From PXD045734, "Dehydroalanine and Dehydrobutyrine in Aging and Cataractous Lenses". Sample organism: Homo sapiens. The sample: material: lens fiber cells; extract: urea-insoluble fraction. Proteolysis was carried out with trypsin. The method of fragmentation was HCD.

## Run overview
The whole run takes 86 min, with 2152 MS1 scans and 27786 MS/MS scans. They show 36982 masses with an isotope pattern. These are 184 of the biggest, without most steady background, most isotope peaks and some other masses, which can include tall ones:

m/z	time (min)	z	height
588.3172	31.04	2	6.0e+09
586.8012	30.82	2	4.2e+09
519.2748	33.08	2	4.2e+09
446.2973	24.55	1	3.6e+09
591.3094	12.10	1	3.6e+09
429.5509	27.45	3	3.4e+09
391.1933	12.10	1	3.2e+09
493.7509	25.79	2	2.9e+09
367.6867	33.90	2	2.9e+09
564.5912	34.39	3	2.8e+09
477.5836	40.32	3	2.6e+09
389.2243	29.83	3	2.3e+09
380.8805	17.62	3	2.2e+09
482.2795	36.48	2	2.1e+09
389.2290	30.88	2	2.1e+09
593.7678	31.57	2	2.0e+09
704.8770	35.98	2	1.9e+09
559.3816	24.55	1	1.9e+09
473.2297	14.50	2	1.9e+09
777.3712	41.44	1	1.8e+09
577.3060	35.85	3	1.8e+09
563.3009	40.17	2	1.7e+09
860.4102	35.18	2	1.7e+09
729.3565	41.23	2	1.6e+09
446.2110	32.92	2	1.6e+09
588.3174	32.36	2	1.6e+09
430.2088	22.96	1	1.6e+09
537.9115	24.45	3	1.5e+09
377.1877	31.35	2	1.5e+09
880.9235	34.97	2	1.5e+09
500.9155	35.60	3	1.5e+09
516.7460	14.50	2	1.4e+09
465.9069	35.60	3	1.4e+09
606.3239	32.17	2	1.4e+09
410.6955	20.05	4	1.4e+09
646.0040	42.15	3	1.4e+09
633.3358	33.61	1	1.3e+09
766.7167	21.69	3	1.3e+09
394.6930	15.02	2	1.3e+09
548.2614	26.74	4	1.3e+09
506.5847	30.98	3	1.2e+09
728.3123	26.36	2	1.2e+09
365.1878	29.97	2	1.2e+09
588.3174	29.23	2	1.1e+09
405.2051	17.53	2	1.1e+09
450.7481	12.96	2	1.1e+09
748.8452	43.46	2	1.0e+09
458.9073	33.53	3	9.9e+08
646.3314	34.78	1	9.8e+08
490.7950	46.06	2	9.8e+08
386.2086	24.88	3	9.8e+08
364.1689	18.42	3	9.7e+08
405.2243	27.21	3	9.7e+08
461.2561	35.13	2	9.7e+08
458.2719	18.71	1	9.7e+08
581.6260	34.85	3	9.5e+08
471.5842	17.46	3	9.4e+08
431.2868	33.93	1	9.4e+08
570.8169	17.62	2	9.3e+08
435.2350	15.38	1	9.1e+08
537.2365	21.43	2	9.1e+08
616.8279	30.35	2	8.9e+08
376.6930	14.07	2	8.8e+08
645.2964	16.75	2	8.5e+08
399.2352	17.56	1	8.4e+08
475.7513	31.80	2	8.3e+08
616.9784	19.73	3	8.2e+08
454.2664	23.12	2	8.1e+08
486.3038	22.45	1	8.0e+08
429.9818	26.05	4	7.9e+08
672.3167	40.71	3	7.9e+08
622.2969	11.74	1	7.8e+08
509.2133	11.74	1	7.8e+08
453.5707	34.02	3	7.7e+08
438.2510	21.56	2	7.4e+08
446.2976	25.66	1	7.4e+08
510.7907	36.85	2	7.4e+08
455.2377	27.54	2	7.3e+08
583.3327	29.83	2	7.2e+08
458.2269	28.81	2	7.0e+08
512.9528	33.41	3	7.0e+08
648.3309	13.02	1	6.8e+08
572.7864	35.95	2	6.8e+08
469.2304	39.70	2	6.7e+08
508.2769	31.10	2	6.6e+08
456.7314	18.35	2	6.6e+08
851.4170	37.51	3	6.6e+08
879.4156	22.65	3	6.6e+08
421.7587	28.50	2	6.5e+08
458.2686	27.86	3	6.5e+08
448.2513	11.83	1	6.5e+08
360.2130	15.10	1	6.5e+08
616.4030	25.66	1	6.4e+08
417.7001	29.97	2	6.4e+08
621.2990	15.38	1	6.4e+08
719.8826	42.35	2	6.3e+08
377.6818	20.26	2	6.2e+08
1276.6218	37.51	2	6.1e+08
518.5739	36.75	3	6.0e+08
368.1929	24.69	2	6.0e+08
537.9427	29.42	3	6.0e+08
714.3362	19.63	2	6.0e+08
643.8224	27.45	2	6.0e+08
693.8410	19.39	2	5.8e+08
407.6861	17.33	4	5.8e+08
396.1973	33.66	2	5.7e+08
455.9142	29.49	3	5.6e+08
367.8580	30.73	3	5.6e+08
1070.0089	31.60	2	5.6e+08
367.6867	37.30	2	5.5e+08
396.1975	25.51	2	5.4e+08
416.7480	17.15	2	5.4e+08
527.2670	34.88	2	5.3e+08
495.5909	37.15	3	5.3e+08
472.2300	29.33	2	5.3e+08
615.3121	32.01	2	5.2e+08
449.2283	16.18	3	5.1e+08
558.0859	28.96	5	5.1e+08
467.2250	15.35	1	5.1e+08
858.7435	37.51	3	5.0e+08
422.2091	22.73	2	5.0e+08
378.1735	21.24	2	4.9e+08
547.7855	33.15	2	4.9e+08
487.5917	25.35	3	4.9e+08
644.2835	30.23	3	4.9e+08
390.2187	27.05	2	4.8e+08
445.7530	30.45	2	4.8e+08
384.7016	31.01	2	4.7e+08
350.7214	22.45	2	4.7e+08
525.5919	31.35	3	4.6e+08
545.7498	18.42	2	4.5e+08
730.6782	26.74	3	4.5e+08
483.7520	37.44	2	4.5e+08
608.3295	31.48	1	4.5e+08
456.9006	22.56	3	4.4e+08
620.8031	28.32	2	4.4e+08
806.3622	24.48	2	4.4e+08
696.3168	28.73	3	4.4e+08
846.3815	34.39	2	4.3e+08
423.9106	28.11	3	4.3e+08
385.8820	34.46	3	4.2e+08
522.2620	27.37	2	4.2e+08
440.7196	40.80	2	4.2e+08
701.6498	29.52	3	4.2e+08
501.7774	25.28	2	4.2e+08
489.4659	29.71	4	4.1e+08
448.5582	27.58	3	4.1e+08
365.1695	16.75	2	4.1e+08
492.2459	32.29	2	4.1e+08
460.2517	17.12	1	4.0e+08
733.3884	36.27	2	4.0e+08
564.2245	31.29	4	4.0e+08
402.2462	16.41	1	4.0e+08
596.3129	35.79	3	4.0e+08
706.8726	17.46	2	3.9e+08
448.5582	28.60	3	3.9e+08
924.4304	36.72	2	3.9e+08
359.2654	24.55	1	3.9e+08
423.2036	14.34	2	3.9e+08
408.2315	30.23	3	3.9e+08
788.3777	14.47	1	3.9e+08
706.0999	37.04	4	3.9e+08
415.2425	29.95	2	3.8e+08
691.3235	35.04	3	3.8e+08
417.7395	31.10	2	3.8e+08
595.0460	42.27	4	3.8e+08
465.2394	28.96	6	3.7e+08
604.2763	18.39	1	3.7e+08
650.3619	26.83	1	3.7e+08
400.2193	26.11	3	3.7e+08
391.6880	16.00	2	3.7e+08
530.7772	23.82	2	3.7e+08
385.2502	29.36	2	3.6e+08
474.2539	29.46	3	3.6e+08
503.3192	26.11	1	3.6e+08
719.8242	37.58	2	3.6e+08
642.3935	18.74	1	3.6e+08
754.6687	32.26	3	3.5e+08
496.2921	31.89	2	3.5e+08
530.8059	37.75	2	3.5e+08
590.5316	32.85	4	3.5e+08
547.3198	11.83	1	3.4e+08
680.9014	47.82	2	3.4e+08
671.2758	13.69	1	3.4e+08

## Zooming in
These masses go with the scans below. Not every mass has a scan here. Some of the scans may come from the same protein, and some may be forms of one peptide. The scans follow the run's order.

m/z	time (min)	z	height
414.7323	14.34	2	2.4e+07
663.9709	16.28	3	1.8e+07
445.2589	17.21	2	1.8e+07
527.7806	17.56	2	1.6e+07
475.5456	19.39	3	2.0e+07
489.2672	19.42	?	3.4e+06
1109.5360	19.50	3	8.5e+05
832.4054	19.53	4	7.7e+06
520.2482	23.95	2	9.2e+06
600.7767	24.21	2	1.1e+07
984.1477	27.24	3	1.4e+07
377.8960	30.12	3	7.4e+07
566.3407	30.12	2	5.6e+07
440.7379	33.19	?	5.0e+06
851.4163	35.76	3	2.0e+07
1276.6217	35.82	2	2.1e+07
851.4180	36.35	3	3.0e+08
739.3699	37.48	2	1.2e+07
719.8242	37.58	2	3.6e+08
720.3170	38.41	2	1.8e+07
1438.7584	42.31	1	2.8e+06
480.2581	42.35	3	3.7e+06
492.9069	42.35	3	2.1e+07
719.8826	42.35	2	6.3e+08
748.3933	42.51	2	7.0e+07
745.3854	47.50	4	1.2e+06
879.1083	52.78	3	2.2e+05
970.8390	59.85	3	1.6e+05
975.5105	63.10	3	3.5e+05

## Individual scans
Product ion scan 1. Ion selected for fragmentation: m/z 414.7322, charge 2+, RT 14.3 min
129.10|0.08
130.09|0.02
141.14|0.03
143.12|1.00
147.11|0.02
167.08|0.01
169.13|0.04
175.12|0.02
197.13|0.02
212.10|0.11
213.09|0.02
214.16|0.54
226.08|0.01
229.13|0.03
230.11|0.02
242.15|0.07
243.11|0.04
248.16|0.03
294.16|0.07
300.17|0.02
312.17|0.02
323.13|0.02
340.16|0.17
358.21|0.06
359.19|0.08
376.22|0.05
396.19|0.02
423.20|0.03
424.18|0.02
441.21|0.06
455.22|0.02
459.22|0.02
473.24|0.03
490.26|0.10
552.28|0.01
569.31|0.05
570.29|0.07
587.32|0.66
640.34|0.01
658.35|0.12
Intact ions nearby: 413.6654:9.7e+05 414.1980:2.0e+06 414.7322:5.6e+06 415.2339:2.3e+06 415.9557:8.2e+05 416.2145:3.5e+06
Peak identities: none
Likeliest peptide: unassigned

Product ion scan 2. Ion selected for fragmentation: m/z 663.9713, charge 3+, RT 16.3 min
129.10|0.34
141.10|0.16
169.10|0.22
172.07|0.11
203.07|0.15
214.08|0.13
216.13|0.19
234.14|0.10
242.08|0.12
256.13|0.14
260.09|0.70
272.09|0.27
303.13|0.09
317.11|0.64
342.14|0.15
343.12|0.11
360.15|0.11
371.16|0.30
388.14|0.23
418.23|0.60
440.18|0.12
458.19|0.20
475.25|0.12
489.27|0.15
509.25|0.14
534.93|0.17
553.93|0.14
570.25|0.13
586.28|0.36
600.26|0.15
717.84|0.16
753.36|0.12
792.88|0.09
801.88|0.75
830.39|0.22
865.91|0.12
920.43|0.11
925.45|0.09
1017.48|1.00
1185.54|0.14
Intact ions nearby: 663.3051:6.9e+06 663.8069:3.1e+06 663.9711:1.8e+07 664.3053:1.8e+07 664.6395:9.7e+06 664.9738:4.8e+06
Peak identities: 234.14 = y2, 418.23 = y4, 920.43 = y10, 1017.48 = y11, 509.25 = y11 2+, 717.84 = y15 2+, 753.36 = y16 2+, 801.88 = y17 2+, 865.91 = y19 2+, 260.09 = b2, 317.11 = b3, 388.14 = b4, 129.10 = y1-H2O, 216.13 = y2-H2O, 792.88 = y17-H2O 2+, 242.08 = b2-H2O, 360.15 = a4, 141.10 = int. AP-CO, 169.10 = int. AP, 203.07 = int. SD, 256.13 = int. PAS, 371.16 = int. PASD, 458.19 = int. PASDS, 586.28 = int. PASDSK
Likeliest peptide: [Carbamidomethyl]-SDGAPASDSKPGSSEAAPSSK (prob. 0.70)
Source protein: Brain acid soluble protein 1 (BASP1, P80723), if the peptide is right

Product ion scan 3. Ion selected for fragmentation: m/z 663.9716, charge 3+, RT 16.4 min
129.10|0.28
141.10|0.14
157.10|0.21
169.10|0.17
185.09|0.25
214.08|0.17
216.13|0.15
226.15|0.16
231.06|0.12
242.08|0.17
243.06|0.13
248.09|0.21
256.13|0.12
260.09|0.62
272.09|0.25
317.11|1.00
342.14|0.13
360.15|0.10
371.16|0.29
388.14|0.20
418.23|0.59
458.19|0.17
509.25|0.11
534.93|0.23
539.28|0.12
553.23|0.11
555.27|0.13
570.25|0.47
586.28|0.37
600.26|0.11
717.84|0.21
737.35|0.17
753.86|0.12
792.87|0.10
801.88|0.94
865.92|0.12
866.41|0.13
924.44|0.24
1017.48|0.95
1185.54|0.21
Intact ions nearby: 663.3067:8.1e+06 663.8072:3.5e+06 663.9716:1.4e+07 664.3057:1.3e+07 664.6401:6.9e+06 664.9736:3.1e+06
Peak identities: 418.23 = y4, 1017.48 = y11, 509.25 = y11 2+, 717.84 = y15 2+, 801.88 = y17 2+, 865.92 = y19 2+, 260.09 = b2, 317.11 = b3, 388.14 = b4, 129.10 = y1-H2O, 216.13 = y2-H2O, 792.87 = y17-H2O 2+, 242.08 = b2-H2O, 360.15 = a4, 141.10 = int. AP-CO, 157.10 = int. PS-CO, 169.10 = int. AP, 185.09 = int. PS, 226.15 = int. KP, 256.13 = int. PAS, 371.16 = int. PASD, 458.19 = int. PASDS, 586.28 = int. PASDSK
Likeliest peptide: [Carbamidomethyl]-SDGAPASDSKPGSSEAAPSSK (prob. 0.35)
Source protein: Brain acid soluble protein 1 (BASP1, P80723), if the peptide is right

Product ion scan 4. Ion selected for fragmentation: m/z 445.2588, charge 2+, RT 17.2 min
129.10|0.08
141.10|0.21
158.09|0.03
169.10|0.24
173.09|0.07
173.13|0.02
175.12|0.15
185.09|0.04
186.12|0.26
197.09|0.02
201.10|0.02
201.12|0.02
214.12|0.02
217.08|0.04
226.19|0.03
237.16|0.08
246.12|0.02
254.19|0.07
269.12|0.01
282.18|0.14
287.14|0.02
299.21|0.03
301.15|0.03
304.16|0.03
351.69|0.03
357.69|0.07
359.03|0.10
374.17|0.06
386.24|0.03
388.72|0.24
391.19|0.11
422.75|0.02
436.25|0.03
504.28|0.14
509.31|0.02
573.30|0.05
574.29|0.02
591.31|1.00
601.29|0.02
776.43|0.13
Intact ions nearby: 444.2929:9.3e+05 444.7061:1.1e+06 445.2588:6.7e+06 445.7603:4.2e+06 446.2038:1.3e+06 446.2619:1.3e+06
Peak identities: 175.12 = y1, 304.16 = y2, 391.19 = y3, 504.28 = y4, 591.31 = y5, 776.43 = y6, 388.72 = y6 2+, 299.21 = b2, 386.24 = b3, 158.09 = y1-NH3, 287.14 = y2-NH3, 374.17 = y3-NH3, 573.30 = y5-H2O, 282.18 = b2-NH3, 436.25 = precursor-H2O 2+, 173.13 = int. SI-CO, 201.12 = int. SI, 217.08 = int. SE
Likeliest peptide: LK[Carbamidomethyl]SISER (prob. 0.90)
Source protein: Lens fiber major intrinsic protein (MIP, P30301)

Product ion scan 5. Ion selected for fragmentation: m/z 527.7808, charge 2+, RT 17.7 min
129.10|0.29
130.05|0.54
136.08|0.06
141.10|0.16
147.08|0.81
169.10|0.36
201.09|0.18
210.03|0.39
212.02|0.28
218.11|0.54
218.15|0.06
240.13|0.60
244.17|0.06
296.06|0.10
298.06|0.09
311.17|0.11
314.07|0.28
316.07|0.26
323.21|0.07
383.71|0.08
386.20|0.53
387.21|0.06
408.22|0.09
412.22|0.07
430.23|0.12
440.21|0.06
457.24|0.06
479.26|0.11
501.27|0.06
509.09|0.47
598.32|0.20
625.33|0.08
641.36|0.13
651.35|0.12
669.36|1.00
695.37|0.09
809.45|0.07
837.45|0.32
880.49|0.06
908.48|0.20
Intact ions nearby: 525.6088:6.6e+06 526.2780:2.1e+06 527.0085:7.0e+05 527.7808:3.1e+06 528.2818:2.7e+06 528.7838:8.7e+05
Peak identities: 147.08 = y1, 218.11 = y2, 386.20 = y4, 457.24 = y5, 625.33 = y7, 430.23 = b4, 598.32 = b6, 669.36 = b7, 383.71 = b8 2+, 837.45 = b9, 908.48 = b10, 130.05 = y1-NH3, 201.09 = y2-NH3, 440.21 = y5-NH3, 412.22 = b4-H2O, 651.35 = b7-H2O, 641.36 = a7, 809.45 = a9, 880.49 = a10, 141.10 = int. AP-CO, 169.10 = int. AP, 240.13 = int. APA, 311.17 = int. APAA, 408.22 = int. PAAPA, 479.26 = int. PAAPAA
Likeliest peptide: KTEAPAAPAAQ (prob. 0.99)
Source protein: Brain acid soluble protein 1 (BASP1, P80723)

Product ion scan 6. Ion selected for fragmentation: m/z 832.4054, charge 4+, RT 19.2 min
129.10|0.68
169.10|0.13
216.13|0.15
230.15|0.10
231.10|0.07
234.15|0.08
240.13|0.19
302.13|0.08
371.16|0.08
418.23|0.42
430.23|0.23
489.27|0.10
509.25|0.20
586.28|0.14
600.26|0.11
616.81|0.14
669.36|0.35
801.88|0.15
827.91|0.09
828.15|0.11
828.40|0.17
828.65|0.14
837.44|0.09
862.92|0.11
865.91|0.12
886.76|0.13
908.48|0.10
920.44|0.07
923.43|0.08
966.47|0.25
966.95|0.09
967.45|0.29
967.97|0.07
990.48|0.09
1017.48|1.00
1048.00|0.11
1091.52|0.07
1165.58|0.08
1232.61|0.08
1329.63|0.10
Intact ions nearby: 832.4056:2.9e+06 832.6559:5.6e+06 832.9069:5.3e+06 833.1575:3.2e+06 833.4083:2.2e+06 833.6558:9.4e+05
Relative to scan 5, this peptide measures about 2272.05 Da heavier. Shared peaks include that scan's b4, b7, b9 and b10.
Peak identities: 234.15 = y2, 418.23 = y4, 489.27 = y5, 920.44 = y10, 1017.48 = y11, 509.25 = y11 2+, 1232.61 = y13, 616.81 = y13 2+, 801.88 = y17 2+, 865.91 = y19 2+, 923.43 = y20 2+, 966.95 = y21 2+, 1329.63 = y28 2+, 886.76 = y28 3+, 966.47 = y31 3+, 230.15 = b2, 430.23 = b4, 669.36 = b7, 837.44 = b9, 908.48 = b10, 1165.58 = b12, 862.92 = b18 2+, 990.48 = b21 2+, 1048.00 = b22 2+, 1091.52 = b23 2+, 129.10 = y1-H2O, 216.13 = y2-H2O, 828.40 = y18-H2O 2+, 827.91 = precursor-H2O 4+, 828.15 = precursor-NH3 4+, 169.10 = int. AP, 231.10 = int. TE, 240.13 = int. APA, 302.13 = int. TEA, 371.16 = int. PASD, 586.28 = int. PASDSK
Likeliest peptide: KTEAPAAPAAQETKSDGAPASDSKPGSSEAAPSSK (prob. 0.99)
Source protein: Brain acid soluble protein 1 (BASP1, P80723)

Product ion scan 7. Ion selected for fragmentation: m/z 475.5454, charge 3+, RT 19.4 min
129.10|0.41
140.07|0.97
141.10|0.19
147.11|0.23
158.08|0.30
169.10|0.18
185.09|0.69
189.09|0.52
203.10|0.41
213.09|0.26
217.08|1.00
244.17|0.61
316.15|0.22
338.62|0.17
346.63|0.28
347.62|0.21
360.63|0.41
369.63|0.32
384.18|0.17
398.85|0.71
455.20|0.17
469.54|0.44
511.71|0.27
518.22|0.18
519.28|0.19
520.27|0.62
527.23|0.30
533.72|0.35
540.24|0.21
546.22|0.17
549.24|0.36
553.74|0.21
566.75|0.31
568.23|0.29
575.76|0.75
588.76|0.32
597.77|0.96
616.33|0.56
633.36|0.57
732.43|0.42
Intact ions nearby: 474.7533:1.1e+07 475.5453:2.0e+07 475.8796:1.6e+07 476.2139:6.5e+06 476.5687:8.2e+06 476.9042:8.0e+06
Peak identities: 147.11 = y1, 244.17 = y2, 519.28 = y5, 616.33 = y6, 549.24 = y11 2+, 597.77 = y12 2+, 398.85 = y12 3+, 129.10 = y1-H2O, 540.24 = y11-H2O 2+, 588.76 = y12-H2O 2+, 213.09 = b2-H2O, 203.10 = a2, 469.54 = precursor-H2O 3+
Likeliest peptide: ETPAATEAPSSTPK with a calcium ion in place of two protons (+37.947 Da) (unlocalised) (prob. 0.40)
Source protein: Brain acid soluble protein 1 (BASP1, P80723), if the peptide is right

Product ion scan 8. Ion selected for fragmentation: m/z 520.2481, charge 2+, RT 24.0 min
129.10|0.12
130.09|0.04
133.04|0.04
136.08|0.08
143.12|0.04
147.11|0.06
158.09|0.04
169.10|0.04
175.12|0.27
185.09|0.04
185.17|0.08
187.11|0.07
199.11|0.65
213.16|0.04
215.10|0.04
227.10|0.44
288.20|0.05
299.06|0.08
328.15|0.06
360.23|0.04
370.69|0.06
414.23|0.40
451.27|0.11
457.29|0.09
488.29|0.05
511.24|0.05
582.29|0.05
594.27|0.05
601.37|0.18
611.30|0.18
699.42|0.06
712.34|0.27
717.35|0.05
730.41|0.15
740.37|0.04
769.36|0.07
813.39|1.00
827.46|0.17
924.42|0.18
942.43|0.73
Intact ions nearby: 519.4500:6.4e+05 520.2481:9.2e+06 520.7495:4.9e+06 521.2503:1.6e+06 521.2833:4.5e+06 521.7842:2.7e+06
Peak identities: 175.12 = y1, 288.20 = y2, 451.27 = y3, 611.30 = y4, 712.34 = y5, 813.39 = y6, 942.43 = y7, 227.10 = b2, 328.15 = b3, 158.09 = y1-NH3, 594.27 = y4-NH3, 924.42 = y7-H2O, 199.11 = a2, 511.24 = precursor-H2O 2+, 133.04 = imm C(cam), 136.08 = imm Y
Likeliest peptide: PETTC[Carbamidomethyl]YIR (prob. 0.99)
Source protein: Interferon gamma receptor 1 (IFNGR1, P15260)

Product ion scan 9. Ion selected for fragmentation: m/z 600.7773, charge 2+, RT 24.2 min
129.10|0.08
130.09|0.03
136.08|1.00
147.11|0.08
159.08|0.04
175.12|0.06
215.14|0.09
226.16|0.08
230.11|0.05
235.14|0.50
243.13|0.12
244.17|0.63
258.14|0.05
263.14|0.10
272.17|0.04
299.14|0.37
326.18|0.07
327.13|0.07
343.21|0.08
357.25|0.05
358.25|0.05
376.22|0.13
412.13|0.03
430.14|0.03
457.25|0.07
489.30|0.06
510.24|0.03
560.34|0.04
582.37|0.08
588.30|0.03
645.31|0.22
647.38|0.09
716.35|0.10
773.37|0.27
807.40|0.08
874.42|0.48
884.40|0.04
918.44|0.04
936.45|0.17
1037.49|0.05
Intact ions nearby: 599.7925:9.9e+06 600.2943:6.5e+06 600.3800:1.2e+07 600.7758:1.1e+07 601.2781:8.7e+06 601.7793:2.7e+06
Peak identities: 175.12 = y1, 343.21 = y3, 457.25 = y4, 588.30 = y5, 645.31 = y6, 716.35 = y7, 773.37 = y8, 874.42 = y9, 1037.49 = y10, 327.13 = b2, 326.18 = y3-NH3, 510.24 = y10-H2O 2+, 299.14 = a2, 159.08 = int. TG, 230.11 = int. TGA, 136.08 = imm Y
Likeliest peptide: YYTGAGMNPAR (prob. 0.99)
Source protein: Lens fiber major intrinsic protein (MIP, P30301)

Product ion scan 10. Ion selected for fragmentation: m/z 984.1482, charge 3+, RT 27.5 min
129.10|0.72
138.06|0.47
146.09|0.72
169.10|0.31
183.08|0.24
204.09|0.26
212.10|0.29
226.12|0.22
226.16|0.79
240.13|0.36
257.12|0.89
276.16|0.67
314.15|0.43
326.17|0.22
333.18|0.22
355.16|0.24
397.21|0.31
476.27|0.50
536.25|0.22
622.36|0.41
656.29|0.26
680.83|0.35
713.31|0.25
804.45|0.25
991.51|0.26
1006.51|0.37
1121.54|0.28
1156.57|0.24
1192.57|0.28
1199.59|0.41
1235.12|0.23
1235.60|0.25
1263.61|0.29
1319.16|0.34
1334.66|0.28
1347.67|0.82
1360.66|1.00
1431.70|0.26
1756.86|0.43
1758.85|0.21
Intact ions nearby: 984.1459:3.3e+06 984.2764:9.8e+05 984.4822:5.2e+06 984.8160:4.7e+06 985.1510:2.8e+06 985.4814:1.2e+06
Peak identities: 276.16 = y2, 476.27 = y4, 804.45 = y7, 1006.51 = y9, 1263.61 = y24 2+, 1347.67 = y26 2+, 257.12 = b3, 1431.70 = y28-NH3 2+, 183.08 = b2-NH3, 226.12 = int. GPA, 240.13 = int. PAA, 326.17 = int. PVE, 397.21 = int. PVEA
Likeliest peptide: AQGPAASAEEPK[Carboxymethyl]PVEAPAANSDQTVTVKE (prob. 0.30)
Source protein: Brain acid soluble protein 1 (BASP1, P80723), if the peptide is right

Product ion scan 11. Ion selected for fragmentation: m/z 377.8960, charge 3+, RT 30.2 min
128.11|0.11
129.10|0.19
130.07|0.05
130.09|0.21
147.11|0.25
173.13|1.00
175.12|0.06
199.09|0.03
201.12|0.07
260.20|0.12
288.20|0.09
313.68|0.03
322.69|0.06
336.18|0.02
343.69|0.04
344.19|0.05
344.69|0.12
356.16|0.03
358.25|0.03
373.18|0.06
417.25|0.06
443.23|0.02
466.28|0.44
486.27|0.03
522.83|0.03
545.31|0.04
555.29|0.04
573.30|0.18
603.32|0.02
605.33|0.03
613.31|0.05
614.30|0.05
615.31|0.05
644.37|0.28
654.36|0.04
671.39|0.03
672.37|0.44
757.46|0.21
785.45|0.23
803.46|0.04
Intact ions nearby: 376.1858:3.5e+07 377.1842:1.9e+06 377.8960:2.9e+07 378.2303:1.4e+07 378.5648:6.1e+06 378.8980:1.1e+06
Peak identities: 147.11 = y1, 260.20 = y2, 358.25 = y6 2+, 466.28 = y8 2+, 522.83 = y9 2+, 201.12 = b2, 573.30 = b5, 129.10 = y1-H2O, 130.09 = y1-NH3, 555.29 = b5-H2O, 173.13 = a2, 545.31 = a5, 373.18 = int. SER, 486.27 = int. ISER
Likeliest peptide: SISERLSVLK (prob. 0.99)
Source protein: Lens fiber major intrinsic protein (MIP, P30301)

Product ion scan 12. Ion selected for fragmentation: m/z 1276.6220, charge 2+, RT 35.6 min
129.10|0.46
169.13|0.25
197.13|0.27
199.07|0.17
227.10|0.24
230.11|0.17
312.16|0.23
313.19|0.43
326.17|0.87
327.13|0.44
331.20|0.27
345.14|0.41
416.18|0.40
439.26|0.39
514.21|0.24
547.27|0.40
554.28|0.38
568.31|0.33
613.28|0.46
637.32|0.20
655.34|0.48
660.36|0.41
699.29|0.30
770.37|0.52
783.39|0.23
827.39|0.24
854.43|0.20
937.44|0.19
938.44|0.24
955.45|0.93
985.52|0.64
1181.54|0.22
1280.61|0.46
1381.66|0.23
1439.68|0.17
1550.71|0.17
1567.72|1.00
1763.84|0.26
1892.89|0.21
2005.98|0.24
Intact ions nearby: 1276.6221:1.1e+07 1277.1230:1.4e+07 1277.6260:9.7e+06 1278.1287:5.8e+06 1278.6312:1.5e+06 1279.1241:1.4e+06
Peak identities: 331.20 = y3, 547.27 = y5, 660.36 = y6, 985.52 = y9, 568.31 = b6, 655.34 = b7, 770.37 = b8, 827.39 = b9, 955.45 = b10, 1181.54 = b12, 1280.61 = b13, 1381.66 = b14, 1567.72 = b16, 1763.84 = b18, 1892.89 = b19, 2005.98 = b20, 313.19 = y3-H2O, 937.44 = b10-H2O, 1550.71 = b16-NH3, 938.44 = b19-NH3 2+, 169.13 = int. PV-CO, 197.13 = int. PV, 227.10 = int. PE, 230.11 = int. TQ, 312.16 = int. PDV, 326.17 = int. PEV, 327.13 = int. N[Deamidated]TQ-H2O, 345.14 = int. N[Deamidated]TQ, 416.18 = int. N[Deamidated]TQA, 439.26 = int. PVEL, 514.21 = int. PDVSN[Deamidated], 554.28 = int. PVELN[Deamidated], 613.28 = int. PEVTGE
Likeliest peptide: GAKPDVSN[Deamidated]GQPEVTGEPVELN[Deamidated]TQAL (prob. 0.98)
Source protein: Lens fiber major intrinsic protein (MIP, P30301)

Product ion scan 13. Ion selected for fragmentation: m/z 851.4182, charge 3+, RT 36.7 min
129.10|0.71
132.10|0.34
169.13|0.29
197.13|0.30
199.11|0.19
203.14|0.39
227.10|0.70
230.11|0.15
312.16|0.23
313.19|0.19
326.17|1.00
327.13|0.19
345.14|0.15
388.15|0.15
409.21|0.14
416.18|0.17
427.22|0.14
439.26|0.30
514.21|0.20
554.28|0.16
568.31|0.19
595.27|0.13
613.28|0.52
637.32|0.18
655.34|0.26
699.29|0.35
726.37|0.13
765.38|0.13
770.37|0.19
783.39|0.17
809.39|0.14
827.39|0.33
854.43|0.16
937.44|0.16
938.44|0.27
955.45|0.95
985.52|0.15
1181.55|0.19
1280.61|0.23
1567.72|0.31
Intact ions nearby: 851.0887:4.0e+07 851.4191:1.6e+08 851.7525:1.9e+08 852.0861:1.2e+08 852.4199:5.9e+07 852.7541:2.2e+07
Same neutral mass as scan 12, at another charge. The peaks in common include that scan's b7, b8, b9, b10, b12, b13, b16 and y9.
Peak identities: 132.10 = y1, 203.14 = y2, 985.52 = y9, 568.31 = b6, 655.34 = b7, 770.37 = b8, 827.39 = b9, 955.45 = b10, 1181.55 = b12, 1280.61 = b13, 1567.72 = b16, 313.19 = y3-H2O, 937.44 = b10-H2O, 312.16 = int. PDV, 326.17 = int. PEV, 327.13 = int. N[Deamidated]TQ-H2O, 345.14 = int. N[Deamidated]TQ, 388.15 = int. SN[Deamidated]GQ, 416.18 = int. N[Deamidated]TQA, 427.22 = int. PEVT, 439.26 = int. PVEL, 514.21 = int. PDVSN[Deamidated], 554.28 = int. PVELN[Deamidated], 613.28 = int. PEVTGE
Likeliest peptide: GAKPDVSN[Deamidated]GQPEVTGEPVELN[Deamidated]TQAL (prob. 0.75) or GAKPDVSN[Deamidated]GQPEVTGEPVELNTQ[Deamidated]AL (prob. 0.15)
Localization is not certain.
Source protein: Lens fiber major intrinsic protein (MIP, P30301)

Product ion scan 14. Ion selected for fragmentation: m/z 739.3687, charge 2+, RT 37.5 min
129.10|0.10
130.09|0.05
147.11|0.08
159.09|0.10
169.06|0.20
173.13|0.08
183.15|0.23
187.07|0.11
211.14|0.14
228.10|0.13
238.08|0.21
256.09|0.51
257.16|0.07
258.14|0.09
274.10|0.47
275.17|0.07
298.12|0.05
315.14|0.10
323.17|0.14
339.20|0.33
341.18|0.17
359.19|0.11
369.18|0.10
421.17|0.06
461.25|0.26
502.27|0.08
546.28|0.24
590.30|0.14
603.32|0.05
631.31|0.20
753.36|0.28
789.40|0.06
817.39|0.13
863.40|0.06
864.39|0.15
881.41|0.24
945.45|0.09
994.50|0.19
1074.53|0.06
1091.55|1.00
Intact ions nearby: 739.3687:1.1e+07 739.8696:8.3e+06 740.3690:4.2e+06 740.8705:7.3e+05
Peak identities: 147.11 = y1, 275.17 = y2, 461.25 = y3, 590.30 = y4, 753.36 = y5, 881.41 = y6, 994.50 = y7, 1091.55 = y8, 546.28 = y8 2+, 187.07 = b2, 274.10 = b3, 129.10 = y1-H2O, 130.09 = y1-NH3, 257.16 = y2-H2O, 258.14 = y2-NH3, 863.40 = y6-H2O, 864.39 = y6-NH3, 1074.53 = y8-NH3, 169.06 = b2-H2O, 256.09 = b3-H2O, 369.18 = b4-H2O, 183.15 = int. LP-CO, 211.14 = int. LP, 315.14 = int. WQ, 339.20 = int. PLQ, 421.17 = int. QYE, 502.27 = int. PLQY, 631.31 = int. PLQYE, 817.39 = int. PLQYEW, 159.09 = imm W
Likeliest peptide: EGSLPLQYEWQK (prob. 0.99)
Source protein: Coxsackievirus and adenovirus receptor (CXADR, P78310)

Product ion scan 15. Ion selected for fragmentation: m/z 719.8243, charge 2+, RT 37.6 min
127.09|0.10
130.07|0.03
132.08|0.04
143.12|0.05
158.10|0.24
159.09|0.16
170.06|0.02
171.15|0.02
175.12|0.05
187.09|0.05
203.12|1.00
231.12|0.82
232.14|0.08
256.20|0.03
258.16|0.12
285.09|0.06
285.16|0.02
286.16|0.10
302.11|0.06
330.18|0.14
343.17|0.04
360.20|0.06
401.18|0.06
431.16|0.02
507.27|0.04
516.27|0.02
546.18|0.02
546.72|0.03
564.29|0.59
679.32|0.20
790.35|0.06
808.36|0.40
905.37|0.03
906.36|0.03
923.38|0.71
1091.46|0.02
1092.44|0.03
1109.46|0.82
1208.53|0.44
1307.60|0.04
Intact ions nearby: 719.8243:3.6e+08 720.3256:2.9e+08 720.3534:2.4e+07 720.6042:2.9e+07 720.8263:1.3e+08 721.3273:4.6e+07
Peak identities: 175.12 = y1, 232.14 = y2, 360.20 = y3, 507.27 = y4, 564.29 = y5, 679.32 = y6, 808.36 = y7, 923.38 = y8, 1109.46 = y9, 1208.53 = y10, 1307.60 = y11, 231.12 = b2, 330.18 = b3, 516.27 = b4, 343.17 = y3-NH3, 790.35 = y7-H2O, 905.37 = y8-H2O, 906.36 = y8-NH3, 1091.46 = y9-H2O, 1092.44 = y9-NH3, 546.72 = y9-NH3 2+, 203.12 = a2, 258.16 = int. VW-CO, 286.16 = int. VW, 302.11 = int. WD, 401.18 = int. VWD, 431.16 = int. WDE, 546.18 = int. WDED, 159.09 = imm W
Likeliest peptide: MVVWDEDGFQGR (prob. 0.99)
Source protein: Beta-crystallin A4 (CRYBA4, P53673)

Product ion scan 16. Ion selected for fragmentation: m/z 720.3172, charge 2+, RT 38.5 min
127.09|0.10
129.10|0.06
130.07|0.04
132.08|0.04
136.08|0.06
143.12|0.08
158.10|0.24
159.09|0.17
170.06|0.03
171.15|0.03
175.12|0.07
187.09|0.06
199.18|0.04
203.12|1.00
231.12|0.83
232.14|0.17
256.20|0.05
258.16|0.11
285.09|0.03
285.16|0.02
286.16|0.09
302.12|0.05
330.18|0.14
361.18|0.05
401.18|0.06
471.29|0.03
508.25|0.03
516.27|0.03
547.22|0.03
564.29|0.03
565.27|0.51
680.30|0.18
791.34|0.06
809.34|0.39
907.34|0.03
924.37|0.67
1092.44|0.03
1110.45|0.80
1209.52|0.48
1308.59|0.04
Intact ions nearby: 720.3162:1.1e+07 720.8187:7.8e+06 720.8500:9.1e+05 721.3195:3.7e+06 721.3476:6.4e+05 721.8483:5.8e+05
Against scan 15, this peptide measures about 0.99 Da heavier. Recurring here: scan 15's b2, b3, b4, y1 and y2. Shifted by that mass: scan 15's y3 to 361.18, y4 to 508.25, y5 to 565.27, y6 to 680.30, y7 to 809.34.
Peak identities: 175.12 = y1, 232.14 = y2, 361.18 = y3, 508.25 = y4, 565.27 = y5, 680.30 = y6, 809.34 = y7, 924.37 = y8, 1110.45 = y9, 1209.52 = y10, 1308.59 = y11, 231.12 = b2, 330.18 = b3, 516.27 = b4, 791.34 = y7-H2O, 907.34 = y8-NH3, 1092.44 = y9-H2O, 547.22 = y9-NH3 2+, 203.12 = a2, 258.16 = int. VW-CO, 286.16 = int. VW, 302.12 = int. WD, 401.18 = int. VWD, 159.09 = imm W
Likeliest peptide: MVVWDEDGFQ[Deamidated]GR (prob. 0.99)
Source protein: Beta-crystallin A4 (CRYBA4, P53673)

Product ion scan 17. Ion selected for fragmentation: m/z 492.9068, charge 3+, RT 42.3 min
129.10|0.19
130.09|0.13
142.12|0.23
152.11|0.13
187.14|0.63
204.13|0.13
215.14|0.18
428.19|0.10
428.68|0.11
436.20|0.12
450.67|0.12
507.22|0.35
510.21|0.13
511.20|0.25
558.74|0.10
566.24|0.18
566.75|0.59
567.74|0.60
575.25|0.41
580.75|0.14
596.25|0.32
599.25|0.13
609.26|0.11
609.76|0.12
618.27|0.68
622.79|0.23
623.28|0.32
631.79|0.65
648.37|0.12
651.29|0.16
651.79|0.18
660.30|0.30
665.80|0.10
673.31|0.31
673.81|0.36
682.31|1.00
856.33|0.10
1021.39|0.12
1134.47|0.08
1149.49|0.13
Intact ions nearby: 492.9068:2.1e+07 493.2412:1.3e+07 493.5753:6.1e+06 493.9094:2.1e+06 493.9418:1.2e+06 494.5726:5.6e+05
Peak identities: 204.13 = y2, 1149.49 = y9, 575.25 = y9 2+, 631.79 = y10 2+, 682.31 = y11 2+, 215.14 = b2, 129.10 = y1-H2O, 130.09 = y1-NH3, 566.24 = y9-H2O 2+, 622.79 = y10-H2O 2+, 623.28 = y10-NH3 2+, 673.31 = y11-H2O 2+, 673.81 = y11-NH3 2+, 187.14 = a2
Likeliest peptide: LTIFEQENFLGK and a calcium ion in place of two protons (+37.947 Da), position not fixed by the fragments (prob. 0.40)
Source protein: Beta-crystallin A4 (CRYBA4, P53673), if the peptide is right

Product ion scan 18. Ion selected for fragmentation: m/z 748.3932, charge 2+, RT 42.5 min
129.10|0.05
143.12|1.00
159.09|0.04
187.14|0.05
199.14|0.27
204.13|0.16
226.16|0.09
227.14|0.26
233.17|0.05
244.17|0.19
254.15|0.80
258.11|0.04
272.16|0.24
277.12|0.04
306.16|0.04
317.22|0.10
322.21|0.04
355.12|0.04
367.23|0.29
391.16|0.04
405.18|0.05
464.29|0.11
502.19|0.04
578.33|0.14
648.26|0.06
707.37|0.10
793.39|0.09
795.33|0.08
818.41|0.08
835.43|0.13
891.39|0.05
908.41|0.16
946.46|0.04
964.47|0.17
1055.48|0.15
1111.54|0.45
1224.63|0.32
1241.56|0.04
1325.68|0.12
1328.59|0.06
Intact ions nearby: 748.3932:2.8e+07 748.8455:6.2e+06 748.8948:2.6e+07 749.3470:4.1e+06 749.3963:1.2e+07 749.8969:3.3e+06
Peak identities: 204.13 = y2, 317.22 = y3, 464.29 = y4, 578.33 = y5, 707.37 = y6, 835.43 = y7, 964.47 = y8, 1111.54 = y9, 1224.63 = y10, 1325.68 = y11, 272.16 = b2, 129.10 = y1-H2O, 818.41 = y7-NH3, 946.46 = y8-H2O, 254.15 = b2-H2O, 367.23 = b3-H2O, 143.12 = a1, 244.17 = a2, 258.11 = int. EQ, 277.12 = int. FE, 391.16 = int. ENF, 405.18 = int. FEQ
Likeliest peptide: [Carbamidomethyl]-LTIFEQENFLGK (prob. 0.85)
Source protein: Beta-crystallin A4 (CRYBA4, P53673)

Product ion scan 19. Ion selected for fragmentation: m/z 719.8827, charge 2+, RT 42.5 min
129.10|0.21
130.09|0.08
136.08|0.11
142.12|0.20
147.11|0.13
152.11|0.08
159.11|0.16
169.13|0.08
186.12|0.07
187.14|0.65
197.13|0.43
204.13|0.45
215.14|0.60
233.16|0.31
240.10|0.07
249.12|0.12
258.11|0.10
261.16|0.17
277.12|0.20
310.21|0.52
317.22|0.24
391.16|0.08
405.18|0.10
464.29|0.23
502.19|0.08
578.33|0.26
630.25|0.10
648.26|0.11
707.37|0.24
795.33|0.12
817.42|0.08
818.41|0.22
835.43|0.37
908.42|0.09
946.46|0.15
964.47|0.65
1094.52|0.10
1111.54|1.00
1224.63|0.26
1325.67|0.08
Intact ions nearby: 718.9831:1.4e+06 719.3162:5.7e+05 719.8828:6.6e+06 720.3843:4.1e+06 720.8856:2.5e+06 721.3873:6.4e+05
Compared with scan 18, this peptide measures about 57.02 Da lighter. Shared peaks include scan 18's y4, y5, y6, y7, y8, y9, y10 and y11. Shifted by that mass: scan 18's b2 to 215.14.
Peak identities: 147.11 = y1, 204.13 = y2, 317.22 = y3, 464.29 = y4, 578.33 = y5, 707.37 = y6, 835.43 = y7, 964.47 = y8, 1111.54 = y9, 1224.63 = y10, 1325.67 = y11, 215.14 = b2, 129.10 = y1-H2O, 130.09 = y1-NH3, 186.12 = y2-H2O, 817.42 = y7-H2O, 818.41 = y7-NH3, 946.46 = y8-H2O, 1094.52 = y9-NH3, 197.13 = b2-H2O, 310.21 = b3-H2O, 187.14 = a2, 233.16 = int. IF-CO, 240.10 = int. EQ-H2O, 249.12 = int. FE-CO, 258.11 = int. EQ, 261.16 = int. IF, 277.12 = int. FE, 391.16 = int. ENF, 405.18 = int. FEQ
Likeliest peptide: LTIFEQENFLGK (prob. 0.99)
Source protein: Beta-crystallin A4 (CRYBA4, P53673)

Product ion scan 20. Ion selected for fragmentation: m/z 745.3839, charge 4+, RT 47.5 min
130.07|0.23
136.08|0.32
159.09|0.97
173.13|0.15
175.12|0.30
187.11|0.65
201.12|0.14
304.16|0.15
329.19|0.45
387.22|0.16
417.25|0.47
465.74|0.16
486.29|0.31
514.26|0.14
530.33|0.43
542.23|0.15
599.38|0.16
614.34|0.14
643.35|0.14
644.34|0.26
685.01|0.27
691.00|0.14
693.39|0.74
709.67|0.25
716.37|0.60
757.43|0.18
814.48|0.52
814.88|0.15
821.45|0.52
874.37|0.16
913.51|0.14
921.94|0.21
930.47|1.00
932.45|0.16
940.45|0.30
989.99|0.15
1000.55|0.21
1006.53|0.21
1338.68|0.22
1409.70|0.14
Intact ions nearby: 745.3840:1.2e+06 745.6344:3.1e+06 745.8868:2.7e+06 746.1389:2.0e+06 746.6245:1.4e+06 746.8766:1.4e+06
Peak identities: 175.12 = y1, 304.16 = y2, 417.25 = y3, 530.33 = y4, 693.39 = y5, 821.45 = y6, 1006.53 = y8, 1338.68 = y11, 1409.70 = y12, 940.45 = y16 2+, 989.99 = y17 2+, 201.12 = b2, 387.22 = b3, 486.29 = b4, 599.38 = b5, 814.48 = b8, 1000.55 = b9, 643.35 = b12-H2O 2+, 173.13 = a2, 136.08 = imm Y, 159.09 = imm W
Likeliest peptide: SLK[Carboxymethyl]VLSGAWVGFEHAGFQGQQYILER (prob. 0.75)
Source protein: Beta-crystallin A4 (CRYBA4, P53673), if the peptide is right

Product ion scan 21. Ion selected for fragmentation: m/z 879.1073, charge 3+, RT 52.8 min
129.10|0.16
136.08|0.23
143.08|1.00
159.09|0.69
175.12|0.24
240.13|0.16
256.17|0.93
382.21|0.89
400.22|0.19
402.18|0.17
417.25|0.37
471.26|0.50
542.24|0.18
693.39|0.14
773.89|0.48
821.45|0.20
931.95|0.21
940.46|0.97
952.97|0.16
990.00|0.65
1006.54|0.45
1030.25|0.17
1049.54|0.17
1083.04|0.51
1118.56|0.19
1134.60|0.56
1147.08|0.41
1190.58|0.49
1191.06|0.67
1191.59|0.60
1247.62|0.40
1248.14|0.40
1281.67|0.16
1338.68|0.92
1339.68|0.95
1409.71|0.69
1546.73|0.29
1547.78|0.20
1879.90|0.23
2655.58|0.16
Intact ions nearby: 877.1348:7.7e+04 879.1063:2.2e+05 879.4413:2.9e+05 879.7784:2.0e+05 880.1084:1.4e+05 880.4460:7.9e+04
Peak identities: 175.12 = y1, 417.25 = y3, 693.39 = y5, 821.45 = y6, 1006.54 = y8, 1134.60 = y9, 1281.67 = y10, 1338.68 = y11, 1409.71 = y12, 773.89 = y13 2+, 1879.90 = y16, 940.46 = y16 2+, 990.00 = y17 2+, 1083.04 = y18 2+, 1118.56 = y19 2+, 1147.08 = y20 2+, 1190.58 = y21 2+, 143.08 = b1, 256.17 = b2, 400.22 = b4, 471.26 = b5, 931.95 = y16-NH3 2+, 382.21 = b4-H2O, 402.18 = int. SGAW, 136.08 = imm Y, 159.09 = imm W, 1339.68 = y11 M+1
Likeliest peptide: [Carbamyl]-VLSGAWVGFEHAGFQGQQYILER (prob. 0.85)
Source protein: Beta-crystallin A4 (CRYBA4, P53673)

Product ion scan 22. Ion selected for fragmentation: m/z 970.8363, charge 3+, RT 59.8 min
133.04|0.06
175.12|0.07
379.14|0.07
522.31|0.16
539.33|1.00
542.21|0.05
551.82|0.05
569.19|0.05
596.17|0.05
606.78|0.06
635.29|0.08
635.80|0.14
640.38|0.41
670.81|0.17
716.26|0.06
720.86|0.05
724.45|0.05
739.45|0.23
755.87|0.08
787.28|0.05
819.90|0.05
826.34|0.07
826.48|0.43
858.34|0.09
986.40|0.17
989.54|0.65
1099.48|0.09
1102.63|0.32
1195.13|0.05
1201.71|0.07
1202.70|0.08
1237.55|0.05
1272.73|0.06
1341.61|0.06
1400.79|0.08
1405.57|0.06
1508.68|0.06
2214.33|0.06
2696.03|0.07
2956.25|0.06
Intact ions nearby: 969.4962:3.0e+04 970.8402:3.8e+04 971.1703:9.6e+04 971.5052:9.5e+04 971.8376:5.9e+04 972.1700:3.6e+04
Peak identities: none
Likeliest peptide: no peptide assigned

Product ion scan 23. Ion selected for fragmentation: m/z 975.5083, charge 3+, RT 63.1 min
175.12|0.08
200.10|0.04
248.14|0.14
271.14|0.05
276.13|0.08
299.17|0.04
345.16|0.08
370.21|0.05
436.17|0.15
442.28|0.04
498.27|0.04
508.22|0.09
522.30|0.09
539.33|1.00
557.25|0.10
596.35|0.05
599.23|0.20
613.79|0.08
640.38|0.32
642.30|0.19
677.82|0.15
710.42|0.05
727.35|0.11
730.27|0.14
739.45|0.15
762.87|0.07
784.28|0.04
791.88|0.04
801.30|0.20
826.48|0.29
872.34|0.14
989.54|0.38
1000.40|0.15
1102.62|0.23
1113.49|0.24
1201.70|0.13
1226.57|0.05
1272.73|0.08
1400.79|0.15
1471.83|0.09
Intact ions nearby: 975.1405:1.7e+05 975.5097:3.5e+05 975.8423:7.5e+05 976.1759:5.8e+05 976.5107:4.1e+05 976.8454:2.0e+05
Peak identities: 175.12 = y1, 442.28 = y4, 539.33 = y5, 640.38 = y6, 739.45 = y7, 826.48 = y8, 989.54 = y9, 1102.62 = y10, 1201.70 = y11, 1272.73 = y12, 1400.79 = y14, 1471.83 = y15, 276.13 = b2, 436.17 = b3, 599.23 = b4, 730.27 = b5, 801.30 = b6, 872.34 = b7, 1000.40 = b8, 1113.49 = b9, 1226.57 = b10, 522.30 = y5-NH3, 248.14 = a2, 200.10 = int. AQ, 271.14 = int. AAQ, 299.17 = int. GAVA
Likeliest peptide: [Carbamidomethyl]-AFC[Carbamidomethyl]YMAAQLLGAVAGAAVLYSVTPPAVR (prob. 0.65)
Source protein: Lens fiber major intrinsic protein (MIP, P30301), if the peptide is right

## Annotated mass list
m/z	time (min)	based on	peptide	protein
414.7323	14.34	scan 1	unlabelled	-
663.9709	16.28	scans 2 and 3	[Carbamidomethyl]-SDGAPASDSKPGSSEAAPSSK (uncertain)	BASP1, if the peptide is right
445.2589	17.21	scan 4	LK[Carbamidomethyl]SISER	MIP
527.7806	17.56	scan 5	KTEAPAAPAAQ	BASP1
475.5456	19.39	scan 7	ETPAATEAPSSTPK with a calcium ion in place of two protons (+37.947 Da) (unlocalised) (only a guess)	BASP1, if the peptide is right
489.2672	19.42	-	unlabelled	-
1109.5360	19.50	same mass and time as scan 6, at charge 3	KTEAPAAPAAQETKSDGAPASDSKPGSSEAAPSSK	BASP1
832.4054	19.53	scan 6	KTEAPAAPAAQETKSDGAPASDSKPGSSEAAPSSK	BASP1
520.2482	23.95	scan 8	PETTC[Carbamidomethyl]YIR	IFNGR1
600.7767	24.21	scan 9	YYTGAGMNPAR	MIP
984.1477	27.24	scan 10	AQGPAASAEEPK[Carboxymethyl]PVEAPAANSDQTVTVKE (only a guess)	BASP1, if the peptide is right
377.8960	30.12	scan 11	SISERLSVLK	MIP
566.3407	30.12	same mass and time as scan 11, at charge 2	SISERLSVLK	MIP
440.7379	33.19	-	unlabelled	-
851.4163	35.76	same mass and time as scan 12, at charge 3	GAKPDVSN[Deamidated]GQPEVTGEPVELN[Deamidated]TQAL	MIP
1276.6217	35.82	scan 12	GAKPDVSN[Deamidated]GQPEVTGEPVELN[Deamidated]TQAL	MIP
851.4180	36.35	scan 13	GAKPDVSN[Deamidated]GQPEVTGEPVELN[Deamidated]TQAL (site uncertain)	MIP
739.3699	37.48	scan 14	EGSLPLQYEWQK	CXADR
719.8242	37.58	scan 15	MVVWDEDGFQGR	CRYBA4
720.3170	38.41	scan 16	MVVWDEDGFQ[Deamidated]GR	CRYBA4
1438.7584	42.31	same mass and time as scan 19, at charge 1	LTIFEQENFLGK	CRYBA4
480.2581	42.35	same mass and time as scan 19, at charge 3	LTIFEQENFLGK	CRYBA4
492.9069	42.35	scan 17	LTIFEQENFLGK plus a calcium ion in place of two protons (+37.947 Da), site not determined (only a guess)	CRYBA4, if the peptide is right
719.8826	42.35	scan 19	LTIFEQENFLGK	CRYBA4
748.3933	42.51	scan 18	[Carbamidomethyl]-LTIFEQENFLGK	CRYBA4
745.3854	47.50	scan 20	SLK[Carboxymethyl]VLSGAWVGFEHAGFQGQQYILER (uncertain)	CRYBA4, if the peptide is right
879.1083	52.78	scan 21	[Carbamyl]-VLSGAWVGFEHAGFQGQQYILER	CRYBA4
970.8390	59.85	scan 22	unlabelled	-
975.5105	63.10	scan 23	[Carbamidomethyl]-AFC[Carbamidomethyl]YMAAQLLGAVAGAAVLYSVTPPAVR (uncertain)	MIP, if the peptide is right

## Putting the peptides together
- Scans 4, 9, 11, 12 and 13: 4 peptides of Lens fiber major intrinsic protein (MIP, P30301). These scans cover residues 177-187 and 227-263 of its 263 residues. Scan 23 may belong here too.
- Scans 5 and 6: 2 peptides of Brain acid soluble protein 1 (BASP1, P80723). These scans cover residues 150-184 of its 227 residues. Scans 2, 3, 7 and 10 may belong here too.
- Scans 15, 16, 18, 19 and 21: 3 peptides of Beta-crystallin A4 (CRYBA4, P53673). These scans cover residues 14-25, 49-71 and 107-118 of its 196 residues. Scans 17 and 20 may belong here too.